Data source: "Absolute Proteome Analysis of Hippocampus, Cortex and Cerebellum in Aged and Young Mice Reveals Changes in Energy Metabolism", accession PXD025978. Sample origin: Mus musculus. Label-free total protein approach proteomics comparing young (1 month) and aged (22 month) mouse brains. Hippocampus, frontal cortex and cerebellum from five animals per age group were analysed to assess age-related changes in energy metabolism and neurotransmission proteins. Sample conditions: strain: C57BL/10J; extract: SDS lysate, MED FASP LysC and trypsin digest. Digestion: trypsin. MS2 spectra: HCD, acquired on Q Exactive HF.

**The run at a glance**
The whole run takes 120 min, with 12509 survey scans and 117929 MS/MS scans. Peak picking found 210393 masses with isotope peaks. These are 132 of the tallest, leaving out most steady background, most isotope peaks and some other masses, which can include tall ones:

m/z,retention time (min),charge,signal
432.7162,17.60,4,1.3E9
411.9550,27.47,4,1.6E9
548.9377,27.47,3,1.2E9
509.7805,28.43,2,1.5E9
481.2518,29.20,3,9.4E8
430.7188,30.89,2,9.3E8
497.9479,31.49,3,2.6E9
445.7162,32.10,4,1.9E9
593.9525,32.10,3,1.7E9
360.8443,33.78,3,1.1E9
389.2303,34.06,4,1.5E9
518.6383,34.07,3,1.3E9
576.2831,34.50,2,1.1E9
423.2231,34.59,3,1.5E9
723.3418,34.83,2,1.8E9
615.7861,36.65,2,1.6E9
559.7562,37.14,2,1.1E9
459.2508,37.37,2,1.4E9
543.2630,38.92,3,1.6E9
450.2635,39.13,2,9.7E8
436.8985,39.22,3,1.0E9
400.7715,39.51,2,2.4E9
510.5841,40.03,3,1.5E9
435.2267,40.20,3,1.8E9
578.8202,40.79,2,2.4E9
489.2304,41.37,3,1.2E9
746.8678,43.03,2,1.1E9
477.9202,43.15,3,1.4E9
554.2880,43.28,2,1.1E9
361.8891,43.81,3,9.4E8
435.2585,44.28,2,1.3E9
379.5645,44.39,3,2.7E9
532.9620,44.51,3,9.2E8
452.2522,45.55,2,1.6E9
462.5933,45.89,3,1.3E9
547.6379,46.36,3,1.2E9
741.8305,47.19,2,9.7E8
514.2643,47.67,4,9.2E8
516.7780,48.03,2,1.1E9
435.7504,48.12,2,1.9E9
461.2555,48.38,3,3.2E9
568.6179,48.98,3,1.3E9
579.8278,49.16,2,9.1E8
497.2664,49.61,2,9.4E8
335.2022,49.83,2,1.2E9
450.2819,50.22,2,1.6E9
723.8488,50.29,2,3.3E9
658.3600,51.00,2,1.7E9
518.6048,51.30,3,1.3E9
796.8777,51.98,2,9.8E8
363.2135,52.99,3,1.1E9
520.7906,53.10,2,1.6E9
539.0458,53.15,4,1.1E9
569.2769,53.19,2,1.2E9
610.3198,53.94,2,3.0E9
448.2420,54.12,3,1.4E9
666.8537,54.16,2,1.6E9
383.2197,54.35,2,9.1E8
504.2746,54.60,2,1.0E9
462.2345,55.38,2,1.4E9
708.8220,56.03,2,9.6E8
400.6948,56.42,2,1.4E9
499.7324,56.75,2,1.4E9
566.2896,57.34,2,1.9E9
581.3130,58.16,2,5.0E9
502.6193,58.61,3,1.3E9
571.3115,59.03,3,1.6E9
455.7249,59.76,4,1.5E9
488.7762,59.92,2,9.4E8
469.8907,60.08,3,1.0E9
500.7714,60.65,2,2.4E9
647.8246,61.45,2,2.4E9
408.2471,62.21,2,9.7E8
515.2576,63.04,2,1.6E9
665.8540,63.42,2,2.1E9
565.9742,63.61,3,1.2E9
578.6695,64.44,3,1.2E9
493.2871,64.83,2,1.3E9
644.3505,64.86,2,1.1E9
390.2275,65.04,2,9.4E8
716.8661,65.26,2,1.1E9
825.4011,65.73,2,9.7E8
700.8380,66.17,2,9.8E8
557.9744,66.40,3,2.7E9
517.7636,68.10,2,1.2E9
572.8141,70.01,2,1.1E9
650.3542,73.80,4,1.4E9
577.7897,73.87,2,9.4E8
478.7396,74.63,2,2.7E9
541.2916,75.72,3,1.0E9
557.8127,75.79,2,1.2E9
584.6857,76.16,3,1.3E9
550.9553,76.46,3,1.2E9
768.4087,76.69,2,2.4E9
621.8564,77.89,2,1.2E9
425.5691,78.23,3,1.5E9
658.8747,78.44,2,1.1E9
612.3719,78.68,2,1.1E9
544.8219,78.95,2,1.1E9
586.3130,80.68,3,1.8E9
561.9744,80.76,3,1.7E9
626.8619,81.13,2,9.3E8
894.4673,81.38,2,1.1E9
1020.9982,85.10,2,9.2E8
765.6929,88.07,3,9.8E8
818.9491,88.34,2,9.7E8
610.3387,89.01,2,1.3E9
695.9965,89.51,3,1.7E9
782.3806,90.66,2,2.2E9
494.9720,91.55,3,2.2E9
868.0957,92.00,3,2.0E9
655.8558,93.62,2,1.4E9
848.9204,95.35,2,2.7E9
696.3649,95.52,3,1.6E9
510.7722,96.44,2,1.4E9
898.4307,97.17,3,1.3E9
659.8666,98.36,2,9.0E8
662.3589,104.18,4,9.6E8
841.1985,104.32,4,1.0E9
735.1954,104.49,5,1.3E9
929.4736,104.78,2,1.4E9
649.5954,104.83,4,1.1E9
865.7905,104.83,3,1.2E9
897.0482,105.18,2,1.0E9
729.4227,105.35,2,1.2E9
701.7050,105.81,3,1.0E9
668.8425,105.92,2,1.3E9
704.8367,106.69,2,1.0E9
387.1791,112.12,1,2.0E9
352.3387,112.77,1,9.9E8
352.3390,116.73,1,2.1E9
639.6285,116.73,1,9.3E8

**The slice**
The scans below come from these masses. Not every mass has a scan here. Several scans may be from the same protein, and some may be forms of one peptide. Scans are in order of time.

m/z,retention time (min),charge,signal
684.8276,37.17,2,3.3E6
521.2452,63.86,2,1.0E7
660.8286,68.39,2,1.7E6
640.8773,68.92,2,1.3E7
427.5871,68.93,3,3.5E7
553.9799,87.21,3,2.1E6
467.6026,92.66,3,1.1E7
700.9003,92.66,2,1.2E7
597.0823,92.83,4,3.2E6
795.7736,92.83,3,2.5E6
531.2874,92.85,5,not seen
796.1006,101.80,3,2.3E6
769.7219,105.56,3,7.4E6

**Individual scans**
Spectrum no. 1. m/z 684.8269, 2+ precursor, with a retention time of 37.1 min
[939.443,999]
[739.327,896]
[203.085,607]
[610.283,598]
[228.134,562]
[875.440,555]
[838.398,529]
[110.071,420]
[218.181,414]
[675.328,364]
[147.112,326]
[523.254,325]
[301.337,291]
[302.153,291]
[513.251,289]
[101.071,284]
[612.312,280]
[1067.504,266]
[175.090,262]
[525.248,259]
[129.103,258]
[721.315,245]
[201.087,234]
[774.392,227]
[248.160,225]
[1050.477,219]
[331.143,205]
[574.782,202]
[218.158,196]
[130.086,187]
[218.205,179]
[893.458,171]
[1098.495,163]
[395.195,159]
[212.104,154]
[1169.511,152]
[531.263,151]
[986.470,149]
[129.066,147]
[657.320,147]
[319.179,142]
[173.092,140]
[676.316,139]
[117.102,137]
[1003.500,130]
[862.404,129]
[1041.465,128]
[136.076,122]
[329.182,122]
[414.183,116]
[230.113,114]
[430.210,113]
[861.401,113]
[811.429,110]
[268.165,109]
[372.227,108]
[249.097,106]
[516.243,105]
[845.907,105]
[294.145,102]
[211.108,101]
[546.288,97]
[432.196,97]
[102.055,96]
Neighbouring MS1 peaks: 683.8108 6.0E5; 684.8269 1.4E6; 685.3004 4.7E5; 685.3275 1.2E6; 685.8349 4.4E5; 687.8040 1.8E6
Matched peaks: 147.11 = y1, 248.16 = y2, 395.20 = y3, 523.25 = y5, 610.28 = y6, 739.33 = y7, 838.40 = y8, 939.44 = y9, 1067.50 = y10, 203.09 = b2, 302.15 = b3, 430.21 = b4, 531.26 = b5, 129.10 = y1-H2O, 130.09 = y1-NH3, 546.29 = y6-CH4SO, 675.33 = y7-CH4SO, 721.32 = y7-H2O, 774.39 = y8-CH4SO, 875.44 = y9-CH4SO, 1003.50 = y10-CH4SO, 1050.48 = y10-NH3, 525.25 = y10-H2O 2+, 574.78 = y11-H2O 2+, 513.25 = b5-H2O, 612.31 = b6-H2O, 175.09 = a2, 676.32 = parent-NH3 2+, 129.07 = int(GA), 212.10 = int(QT-H2O), 228.13 = int(VQ), 230.11 = int(QT), 329.18 = int(VQT), 331.14 = int(CVQ), 101.07 = Imm-Q, 102.06 = Imm-E
Candidate sequences:
1) VCVQTVESGAM(+15.99)TK, 0.99
Source protein: Isocitrate dehydrogenase [NADP], mitochondrial (Idh2, P54071)

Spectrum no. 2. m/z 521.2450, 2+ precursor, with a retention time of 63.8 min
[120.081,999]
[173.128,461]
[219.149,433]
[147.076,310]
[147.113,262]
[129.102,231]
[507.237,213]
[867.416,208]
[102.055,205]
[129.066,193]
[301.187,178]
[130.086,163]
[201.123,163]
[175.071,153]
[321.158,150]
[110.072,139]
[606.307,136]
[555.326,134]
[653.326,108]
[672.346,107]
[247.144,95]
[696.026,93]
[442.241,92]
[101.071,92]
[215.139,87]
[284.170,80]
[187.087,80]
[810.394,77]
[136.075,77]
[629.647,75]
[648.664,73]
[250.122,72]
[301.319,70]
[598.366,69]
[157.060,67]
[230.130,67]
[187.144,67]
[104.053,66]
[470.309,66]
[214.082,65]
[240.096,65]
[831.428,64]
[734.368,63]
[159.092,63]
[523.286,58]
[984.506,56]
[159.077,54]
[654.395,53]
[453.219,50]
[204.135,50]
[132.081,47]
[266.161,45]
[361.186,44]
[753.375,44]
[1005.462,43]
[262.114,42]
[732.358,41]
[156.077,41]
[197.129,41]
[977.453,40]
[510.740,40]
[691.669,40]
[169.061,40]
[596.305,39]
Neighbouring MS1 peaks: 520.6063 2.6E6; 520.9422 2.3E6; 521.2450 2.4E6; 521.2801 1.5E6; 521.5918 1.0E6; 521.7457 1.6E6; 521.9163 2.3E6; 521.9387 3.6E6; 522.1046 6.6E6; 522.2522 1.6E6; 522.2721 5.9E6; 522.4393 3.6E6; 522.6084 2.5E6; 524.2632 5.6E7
Matched peaks: 147.11 = y1, 250.12 = y2, 321.16 = y3, 507.24 = y4, 606.31 = y5, 753.38 = y6, 810.39 = y7, 867.42 = y8, 175.07 = b2, 129.10 = y1-H2O, 130.09 = y1-NH3, 157.06 = b2-H2O, 214.08 = b3-H2O, 147.08 = a2, 361.19 = int(GGFV), 120.08 = Imm-F, 159.09 = Imm-W
Candidate sequences:
1) SSGGFVWACK, 0.99
Source protein: Isocitrate dehydrogenase [NADP], mitochondrial (Idh2, P54071)

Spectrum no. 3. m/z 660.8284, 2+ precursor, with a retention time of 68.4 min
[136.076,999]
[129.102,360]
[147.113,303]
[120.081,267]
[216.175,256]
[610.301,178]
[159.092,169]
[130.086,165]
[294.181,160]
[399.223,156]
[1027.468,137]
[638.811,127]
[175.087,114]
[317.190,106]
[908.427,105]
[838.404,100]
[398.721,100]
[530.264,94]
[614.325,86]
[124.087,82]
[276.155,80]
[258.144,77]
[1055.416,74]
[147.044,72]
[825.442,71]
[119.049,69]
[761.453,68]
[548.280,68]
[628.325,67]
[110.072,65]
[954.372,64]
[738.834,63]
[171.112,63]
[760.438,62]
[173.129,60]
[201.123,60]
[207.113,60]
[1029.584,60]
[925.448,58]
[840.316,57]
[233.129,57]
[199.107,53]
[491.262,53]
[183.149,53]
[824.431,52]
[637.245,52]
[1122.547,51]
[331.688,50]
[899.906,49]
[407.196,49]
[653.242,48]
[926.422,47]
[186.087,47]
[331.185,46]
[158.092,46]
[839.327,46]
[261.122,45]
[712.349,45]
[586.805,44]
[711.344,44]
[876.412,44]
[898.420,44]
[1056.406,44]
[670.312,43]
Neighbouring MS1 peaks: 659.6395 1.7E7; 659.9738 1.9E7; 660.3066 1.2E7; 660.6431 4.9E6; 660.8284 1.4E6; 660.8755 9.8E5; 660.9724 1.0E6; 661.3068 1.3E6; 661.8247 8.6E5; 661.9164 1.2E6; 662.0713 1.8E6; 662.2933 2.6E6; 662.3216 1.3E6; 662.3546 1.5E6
Matched peaks: 147.11 = y1, 294.18 = y2, 1122.55 = y9, 610.30 = y10 2+, 199.11 = b2, 670.31 = b6, 898.42 = b8, 1027.47 = b9, 129.10 = y1-H2O, 130.09 = y1-NH3, 171.11 = a2, 120.08 = Imm-F
Candidate sequences:
1) TPDEARVEEFK, 0.99
Source protein: Isocitrate dehydrogenase [NADP], mitochondrial (Idh2, P54071)

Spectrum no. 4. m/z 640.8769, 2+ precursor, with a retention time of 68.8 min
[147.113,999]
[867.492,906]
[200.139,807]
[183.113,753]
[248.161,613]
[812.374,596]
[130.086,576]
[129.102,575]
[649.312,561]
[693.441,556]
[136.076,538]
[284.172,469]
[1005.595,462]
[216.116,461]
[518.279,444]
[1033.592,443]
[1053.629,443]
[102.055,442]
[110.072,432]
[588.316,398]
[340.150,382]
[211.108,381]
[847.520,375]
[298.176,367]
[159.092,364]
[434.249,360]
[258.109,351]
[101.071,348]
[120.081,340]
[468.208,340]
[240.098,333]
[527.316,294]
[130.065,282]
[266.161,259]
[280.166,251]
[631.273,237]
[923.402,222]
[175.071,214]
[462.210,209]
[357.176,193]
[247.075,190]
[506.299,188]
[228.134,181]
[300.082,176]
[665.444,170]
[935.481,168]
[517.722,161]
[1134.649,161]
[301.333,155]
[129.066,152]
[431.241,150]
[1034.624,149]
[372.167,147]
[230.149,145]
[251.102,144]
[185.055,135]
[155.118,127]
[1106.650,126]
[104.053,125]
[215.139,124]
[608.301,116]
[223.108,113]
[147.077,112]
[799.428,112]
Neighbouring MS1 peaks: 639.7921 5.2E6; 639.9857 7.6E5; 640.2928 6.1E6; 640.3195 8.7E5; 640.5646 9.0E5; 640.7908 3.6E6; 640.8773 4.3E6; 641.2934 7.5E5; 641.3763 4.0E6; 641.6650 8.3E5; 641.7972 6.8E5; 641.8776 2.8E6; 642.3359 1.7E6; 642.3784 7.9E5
Matched peaks: 147.11 = y1, 248.16 = y2, 588.32 = y5, 1053.63 = y9, 527.32 = y9 2+, 228.13 = b2, 693.44 = b6, 847.52 = b8, 1033.59 = b9, 1134.65 = b10, 129.10 = y1-H2O, 130.09 = y1-NH3, 230.15 = y2-H2O, 211.11 = b2-NH3, 200.14 = a2, 665.44 = a6, 1005.60 = a9, 1106.65 = a10, 159.09 = Imm-W
Candidate sequences:
1) NIPRLVPGWTK, 0.99
Source protein: Isocitrate dehydrogenase [NADP], mitochondrial (Idh2, P54071)

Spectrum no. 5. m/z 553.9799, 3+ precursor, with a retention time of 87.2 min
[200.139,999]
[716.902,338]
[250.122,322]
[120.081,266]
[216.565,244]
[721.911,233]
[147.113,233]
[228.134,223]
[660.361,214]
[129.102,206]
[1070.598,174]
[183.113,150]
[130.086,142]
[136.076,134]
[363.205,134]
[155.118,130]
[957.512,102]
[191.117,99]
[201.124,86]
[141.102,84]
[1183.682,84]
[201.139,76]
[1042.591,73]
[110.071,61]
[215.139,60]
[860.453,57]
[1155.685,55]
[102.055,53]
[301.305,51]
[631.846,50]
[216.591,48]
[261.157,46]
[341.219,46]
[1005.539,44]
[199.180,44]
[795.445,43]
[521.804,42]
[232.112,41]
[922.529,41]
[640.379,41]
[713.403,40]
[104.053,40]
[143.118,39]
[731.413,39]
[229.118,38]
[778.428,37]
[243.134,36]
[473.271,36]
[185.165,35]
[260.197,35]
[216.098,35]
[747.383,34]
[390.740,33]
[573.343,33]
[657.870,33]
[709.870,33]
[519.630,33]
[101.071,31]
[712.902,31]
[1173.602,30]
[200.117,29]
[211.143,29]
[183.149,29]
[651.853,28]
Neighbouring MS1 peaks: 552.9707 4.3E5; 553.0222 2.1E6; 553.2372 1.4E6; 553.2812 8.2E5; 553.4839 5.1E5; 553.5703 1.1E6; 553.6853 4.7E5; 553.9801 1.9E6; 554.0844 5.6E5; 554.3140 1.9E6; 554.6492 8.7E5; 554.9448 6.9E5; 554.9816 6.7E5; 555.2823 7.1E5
Matched peaks: 147.11 = y1, 250.12 = y2, 363.21 = y3, 573.34 = y5, 631.85 = y11 2+, 660.36 = y12 2+, 716.90 = y13 2+, 228.13 = b2, 341.22 = b3, 129.10 = y1-H2O, 130.09 = y1-NH3, 232.11 = y2-H2O, 651.85 = y12-NH3 2+, 200.14 = a2, 183.11 = int(TV-H2O), 183.15 = int(PI-CO), 201.12 = int(TV), 211.14 = int(PI), 216.10 = int(GGT), 102.06 = Imm-E, 120.08 = Imm-F
Candidate sequences:
1) NILGGTVFREPIICK, 0.99
Source protein: Isocitrate dehydrogenase [NADP], mitochondrial (Idh2, P54071)

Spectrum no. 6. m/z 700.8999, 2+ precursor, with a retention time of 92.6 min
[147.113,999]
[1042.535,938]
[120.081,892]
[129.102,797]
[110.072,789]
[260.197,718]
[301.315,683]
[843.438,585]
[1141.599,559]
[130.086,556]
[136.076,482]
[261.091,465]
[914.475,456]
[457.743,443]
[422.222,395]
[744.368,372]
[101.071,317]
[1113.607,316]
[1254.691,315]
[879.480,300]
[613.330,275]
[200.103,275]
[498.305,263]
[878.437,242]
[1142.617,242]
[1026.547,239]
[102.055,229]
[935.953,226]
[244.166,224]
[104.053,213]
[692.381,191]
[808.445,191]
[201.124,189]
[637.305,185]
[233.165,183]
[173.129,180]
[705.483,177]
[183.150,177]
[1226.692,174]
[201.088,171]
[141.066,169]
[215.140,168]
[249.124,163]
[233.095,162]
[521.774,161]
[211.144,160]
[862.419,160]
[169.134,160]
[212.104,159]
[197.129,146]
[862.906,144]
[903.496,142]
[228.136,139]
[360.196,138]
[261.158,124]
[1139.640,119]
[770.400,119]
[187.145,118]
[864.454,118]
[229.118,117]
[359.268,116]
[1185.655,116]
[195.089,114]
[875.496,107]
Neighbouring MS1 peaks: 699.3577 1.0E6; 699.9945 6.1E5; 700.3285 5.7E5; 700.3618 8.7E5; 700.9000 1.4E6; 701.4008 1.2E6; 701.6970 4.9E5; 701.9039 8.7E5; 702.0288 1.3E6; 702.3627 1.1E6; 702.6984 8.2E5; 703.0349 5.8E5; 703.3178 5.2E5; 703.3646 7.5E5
Matched peaks: 147.11 = y1, 260.20 = y2, 359.27 = y3, 903.50 = y8, 498.31 = b4, 613.33 = b5, 744.37 = b6, 843.44 = b7, 422.22 = b7 2+, 914.48 = b8, 457.74 = b8 2+, 1042.54 = b9, 521.77 = b9 2+, 1141.60 = b10, 1254.69 = b11, 129.10 = y1-H2O, 130.09 = y1-NH3, 1113.61 = y10-H2O, 1226.69 = y11-H2O, 692.38 = parent-NH3 2+, 200.10 = int(AQ), 201.12 = int(ID-CO), 228.14 = int(QV), 229.12 = int(ID), 101.07 = Imm-Q, 104.05 = Imm-M
Candidate sequences:
1) RLIDDMVAQVLK, 0.99
Source protein: Isocitrate dehydrogenase [NADP], mitochondrial (Idh2, P54071)

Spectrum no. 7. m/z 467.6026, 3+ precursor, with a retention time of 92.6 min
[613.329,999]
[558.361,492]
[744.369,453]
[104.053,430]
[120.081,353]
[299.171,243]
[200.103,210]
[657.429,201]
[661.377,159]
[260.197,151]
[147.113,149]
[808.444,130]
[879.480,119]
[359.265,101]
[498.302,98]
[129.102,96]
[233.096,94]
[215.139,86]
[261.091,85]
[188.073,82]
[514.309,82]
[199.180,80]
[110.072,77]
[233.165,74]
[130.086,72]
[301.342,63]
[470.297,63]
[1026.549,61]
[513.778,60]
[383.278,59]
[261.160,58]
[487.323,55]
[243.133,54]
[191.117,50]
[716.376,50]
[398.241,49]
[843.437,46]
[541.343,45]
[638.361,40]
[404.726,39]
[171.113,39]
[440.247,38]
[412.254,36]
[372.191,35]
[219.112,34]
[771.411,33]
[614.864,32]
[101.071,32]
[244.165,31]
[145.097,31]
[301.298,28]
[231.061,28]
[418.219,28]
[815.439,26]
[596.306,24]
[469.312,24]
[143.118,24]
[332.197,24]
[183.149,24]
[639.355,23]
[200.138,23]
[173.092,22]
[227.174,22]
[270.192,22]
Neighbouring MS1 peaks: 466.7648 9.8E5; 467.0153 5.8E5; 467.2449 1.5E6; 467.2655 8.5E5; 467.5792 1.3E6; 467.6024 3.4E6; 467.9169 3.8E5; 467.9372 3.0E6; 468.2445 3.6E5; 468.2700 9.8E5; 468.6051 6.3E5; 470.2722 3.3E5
The same neutral mass as scan 6, at another charge and at about the same time. The peaks in common include scan 6's b4, b5, b6, b7, y1, y2 and y3.
Matched peaks: 147.11 = y1, 260.20 = y2, 359.27 = y3, 487.32 = y4, 244.17 = y4 2+, 558.36 = y5, 657.43 = y6, 270.19 = b2, 383.28 = b3, 498.30 = b4, 613.33 = b5, 744.37 = b6, 843.44 = b7, 129.10 = y1-H2O, 130.09 = y1-NH3, 469.31 = y4-H2O, 470.30 = y4-NH3, 596.31 = b5-NH3, 716.38 = a6, 815.44 = a7, 143.12 = int(VA-CO), 171.11 = int(VA), 199.18 = int(LI-CO), 200.10 = int(AQ), 227.17 = int(LI), 231.06 = int(DD), 299.17 = int(VAQ), 398.24 = int(VAQV), 412.25 = int(AQVL), 101.07 = Imm-Q, 104.05 = Imm-M
Candidate sequences:
1) RLIDDMVAQVLK, 0.99
Source protein: Isocitrate dehydrogenase [NADP], mitochondrial (Idh2, P54071)

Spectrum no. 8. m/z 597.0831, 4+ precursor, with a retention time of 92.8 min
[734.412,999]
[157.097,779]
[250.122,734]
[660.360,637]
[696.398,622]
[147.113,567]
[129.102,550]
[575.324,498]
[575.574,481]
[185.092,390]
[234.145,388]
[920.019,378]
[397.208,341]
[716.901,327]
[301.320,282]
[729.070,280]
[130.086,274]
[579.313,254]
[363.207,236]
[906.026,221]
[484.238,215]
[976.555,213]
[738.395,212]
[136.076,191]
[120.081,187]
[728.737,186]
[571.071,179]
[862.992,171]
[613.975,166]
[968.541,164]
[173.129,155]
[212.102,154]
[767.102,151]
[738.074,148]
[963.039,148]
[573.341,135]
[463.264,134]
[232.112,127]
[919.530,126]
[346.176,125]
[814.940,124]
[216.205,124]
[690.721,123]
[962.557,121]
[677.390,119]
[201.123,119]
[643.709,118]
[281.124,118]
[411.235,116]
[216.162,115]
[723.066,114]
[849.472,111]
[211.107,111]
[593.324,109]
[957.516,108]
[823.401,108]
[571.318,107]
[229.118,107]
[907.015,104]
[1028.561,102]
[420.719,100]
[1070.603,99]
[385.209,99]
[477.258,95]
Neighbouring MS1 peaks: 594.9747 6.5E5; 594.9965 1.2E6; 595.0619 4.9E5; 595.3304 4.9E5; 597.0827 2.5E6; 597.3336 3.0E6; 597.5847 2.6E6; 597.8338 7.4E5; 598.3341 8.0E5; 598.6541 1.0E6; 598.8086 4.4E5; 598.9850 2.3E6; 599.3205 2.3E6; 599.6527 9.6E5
Compared with scan 5, this peptide measures about 725.39 Da heavier. The peaks in common include that scan's y1, y2, y3, y5, y12 2+ and y13 2+.
Matched peaks: 147.11 = y1, 250.12 = y2, 363.21 = y3, 573.34 = y5, 660.36 = y12 2+, 716.90 = y13 2+, 643.71 = y17 3+, 677.39 = y18 3+, 696.40 = y19 3+, 734.41 = y20 3+, 575.32 = y21 4+, 185.09 = b2, 420.72 = b8 2+, 477.26 = b9 2+, 129.10 = y1-H2O, 130.09 = y1-NH3, 232.11 = y2-H2O, 346.18 = y3-NH3, 281.12 = b3-H2O, 823.40 = b8-NH3, 157.10 = a2, 173.13 = int(TV-CO), 201.12 = int(TV), 212.10 = int(PN), 120.08 = Imm-F, 575.57 = y21 4+ 13C
Candidate sequences:
1) SPNGTIRNILGGTVFREPIICK, 0.99
Source protein: Isocitrate dehydrogenase [NADP], mitochondrial (Idh2, P54071)

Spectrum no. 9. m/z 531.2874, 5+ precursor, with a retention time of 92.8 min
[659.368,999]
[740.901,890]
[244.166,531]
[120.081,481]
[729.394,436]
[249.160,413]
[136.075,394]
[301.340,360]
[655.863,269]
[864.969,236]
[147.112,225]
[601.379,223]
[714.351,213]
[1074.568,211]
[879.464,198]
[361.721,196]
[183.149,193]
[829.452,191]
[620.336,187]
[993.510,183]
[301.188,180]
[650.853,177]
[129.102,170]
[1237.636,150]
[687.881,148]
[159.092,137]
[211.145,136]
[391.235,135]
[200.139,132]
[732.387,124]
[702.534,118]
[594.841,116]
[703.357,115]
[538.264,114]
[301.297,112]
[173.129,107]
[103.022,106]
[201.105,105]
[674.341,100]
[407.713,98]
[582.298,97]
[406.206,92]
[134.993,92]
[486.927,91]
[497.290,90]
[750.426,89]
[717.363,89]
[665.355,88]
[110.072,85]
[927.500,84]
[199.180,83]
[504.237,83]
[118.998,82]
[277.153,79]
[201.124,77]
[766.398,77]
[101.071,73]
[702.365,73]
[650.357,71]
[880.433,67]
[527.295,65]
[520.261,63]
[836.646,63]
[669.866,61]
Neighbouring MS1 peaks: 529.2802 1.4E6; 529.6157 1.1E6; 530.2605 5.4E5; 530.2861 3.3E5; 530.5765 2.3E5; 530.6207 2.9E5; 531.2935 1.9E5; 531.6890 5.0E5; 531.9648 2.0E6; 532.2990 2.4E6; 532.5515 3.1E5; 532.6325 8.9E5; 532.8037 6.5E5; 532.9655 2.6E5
Matched peaks: 147.11 = y1, 497.29 = y4, 527.30 = y9 2+, 620.34 = y10 2+, 655.86 = y11 2+, 729.39 = y12 2+, 829.45 = y14 2+, 864.97 = y15 2+, 714.35 = b7, 406.21 = b8 2+, 129.10 = y1-H2O, 582.30 = b6-H2O, 110.07 = Imm-H, 120.08 = Imm-F, 159.09 = Imm-W
Candidate sequences:
1) GRPTSTNPIASIFAWTRGLEHRGK, 0.90
Source protein: Isocitrate dehydrogenase [NADP], mitochondrial (Idh2, P54071)

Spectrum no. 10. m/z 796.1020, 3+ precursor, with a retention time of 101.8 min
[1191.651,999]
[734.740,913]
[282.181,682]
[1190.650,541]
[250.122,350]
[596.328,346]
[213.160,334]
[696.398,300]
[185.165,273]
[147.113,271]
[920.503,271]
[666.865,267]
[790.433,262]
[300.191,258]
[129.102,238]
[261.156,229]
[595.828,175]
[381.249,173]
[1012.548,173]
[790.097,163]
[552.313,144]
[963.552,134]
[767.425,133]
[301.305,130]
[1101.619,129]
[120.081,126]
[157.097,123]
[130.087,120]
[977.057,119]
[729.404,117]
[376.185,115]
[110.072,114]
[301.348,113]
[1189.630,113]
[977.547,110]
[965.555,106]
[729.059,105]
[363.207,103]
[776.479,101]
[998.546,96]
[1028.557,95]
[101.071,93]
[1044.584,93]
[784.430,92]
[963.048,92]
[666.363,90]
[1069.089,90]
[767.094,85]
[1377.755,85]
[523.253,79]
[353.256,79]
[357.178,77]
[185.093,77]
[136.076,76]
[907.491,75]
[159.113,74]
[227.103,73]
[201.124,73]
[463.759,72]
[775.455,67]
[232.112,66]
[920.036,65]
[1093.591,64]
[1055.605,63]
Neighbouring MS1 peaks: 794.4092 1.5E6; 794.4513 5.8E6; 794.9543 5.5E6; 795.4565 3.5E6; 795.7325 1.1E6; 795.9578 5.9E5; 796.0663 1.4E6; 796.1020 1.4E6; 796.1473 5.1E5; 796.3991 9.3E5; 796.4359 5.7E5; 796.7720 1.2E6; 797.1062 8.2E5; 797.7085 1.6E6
Relative to scan 8, this peptide measures about 0.98 Da heavier. The peaks in common include scan 8's b2, y1, y2 and y3. Moved by the same mass, divided by the ion's charge: scan 8's y20 3+ to 734.74.
Matched peaks: 147.11 = y1, 250.12 = y2, 363.21 = y3, 965.56 = y17 2+, 1044.58 = y19 2+, 1101.62 = y20 2+, 734.74 = y20 3+, 767.09 = y21 3+, 185.09 = b2, 907.49 = b17 2+, 1012.55 = b19 2+, 1069.09 = b20 2+, 129.10 = y1-H2O, 130.09 = y1-NH3, 232.11 = y2-H2O, 157.10 = a2, 790.10 = parent-H2O 3+, 790.43 = parent-NH3 3+, 120.08 = Imm-F, 767.43 = y21 3+ 13C
Candidate sequences:
1) SPNGTIRN(+0.98)ILGGTVFREPIICK, 0.70
2) none of these, 0.30
Source protein: Isocitrate dehydrogenase [NADP], mitochondrial (Idh2, P54071), if the peptide is right

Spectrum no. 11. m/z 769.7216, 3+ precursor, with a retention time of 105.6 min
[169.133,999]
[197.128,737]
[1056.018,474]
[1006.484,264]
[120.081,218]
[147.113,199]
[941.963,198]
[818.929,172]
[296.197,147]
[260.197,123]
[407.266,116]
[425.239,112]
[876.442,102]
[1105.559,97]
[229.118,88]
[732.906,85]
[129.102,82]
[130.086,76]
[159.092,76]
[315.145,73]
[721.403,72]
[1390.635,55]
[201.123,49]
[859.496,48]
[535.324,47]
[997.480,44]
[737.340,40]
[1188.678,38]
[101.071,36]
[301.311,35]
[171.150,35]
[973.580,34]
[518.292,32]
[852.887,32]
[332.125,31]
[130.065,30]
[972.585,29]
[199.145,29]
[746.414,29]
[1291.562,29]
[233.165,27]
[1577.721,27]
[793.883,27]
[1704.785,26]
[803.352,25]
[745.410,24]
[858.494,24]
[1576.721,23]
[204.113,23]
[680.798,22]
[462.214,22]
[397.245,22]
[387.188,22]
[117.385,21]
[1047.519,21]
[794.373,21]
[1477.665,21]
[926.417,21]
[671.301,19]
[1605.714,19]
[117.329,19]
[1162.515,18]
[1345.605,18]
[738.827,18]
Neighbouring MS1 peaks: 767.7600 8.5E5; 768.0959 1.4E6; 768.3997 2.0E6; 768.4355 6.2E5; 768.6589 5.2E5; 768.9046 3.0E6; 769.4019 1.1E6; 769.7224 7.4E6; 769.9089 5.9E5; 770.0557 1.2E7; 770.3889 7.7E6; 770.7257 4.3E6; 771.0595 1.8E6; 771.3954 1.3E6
Matched peaks: 147.11 = y1, 260.20 = y2, 407.27 = y3, 535.32 = y4, 721.40 = y5, 732.91 = y11 2+, 818.93 = y13 2+, 876.44 = y14 2+, 941.96 = y15 2+, 1006.48 = y16 2+, 1056.02 = y17 2+, 1105.56 = y18 2+, 197.13 = b2, 296.20 = b3, 425.24 = b4, 671.30 = b6, 680.80 = b12 2+, 737.34 = b13 2+, 793.88 = b14 2+, 129.10 = y1-H2O, 130.09 = y1-NH3, 518.29 = y4-NH3, 997.48 = y16-H2O 2+, 169.13 = a2, 397.25 = a4, 171.15 = int(VV-CO), 199.15 = int(VV), 201.12 = int(VE-CO), 229.12 = int(VE), 315.15 = int(WQ), 462.21 = int(WQF), 101.07 = Imm-Q, 120.08 = Imm-F, 159.09 = Imm-W
Candidate sequences:
1) PVVEMDGDEMTRIIWQFIK, 0.99
Source protein: Isocitrate dehydrogenase [NADP], mitochondrial (Idh2, P54071)

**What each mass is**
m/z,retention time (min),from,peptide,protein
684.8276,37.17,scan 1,VCVQTVESGAM(+15.99)TK,Idh2
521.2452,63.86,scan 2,SSGGFVWACK,Idh2
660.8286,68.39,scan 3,TPDEARVEEFK,Idh2
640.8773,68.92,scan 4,NIPRLVPGWTK,Idh2
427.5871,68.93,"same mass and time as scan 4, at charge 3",NIPRLVPGWTK,Idh2
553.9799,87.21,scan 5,NILGGTVFREPIICK,Idh2
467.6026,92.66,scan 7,RLIDDMVAQVLK,Idh2
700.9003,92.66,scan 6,RLIDDMVAQVLK,Idh2
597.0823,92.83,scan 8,SPNGTIRNILGGTVFREPIICK,Idh2
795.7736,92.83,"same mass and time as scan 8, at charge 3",SPNGTIRNILGGTVFREPIICK,Idh2
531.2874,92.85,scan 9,GRPTSTNPIASIFAWTRGLEHRGK,Idh2
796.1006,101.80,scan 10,SPNGTIRN(+0.98)ILGGTVFREPIICK (uncertain),"Idh2, if the peptide is right"
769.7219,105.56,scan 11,PVVEMDGDEMTRIIWQFIK,Idh2

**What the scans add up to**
- Scans 1, 2, 3, 4, 5, 6, 7, 8, 9 and 11: 9 peptides of Isocitrate dehydrogenase [NADP], mitochondrial (Idh2, P54071). These scans cover residues 49-67, 117-127, 134-166, 288-309, 361-384 and 401-413 of its 452 residues. Scan 10 may belong here too.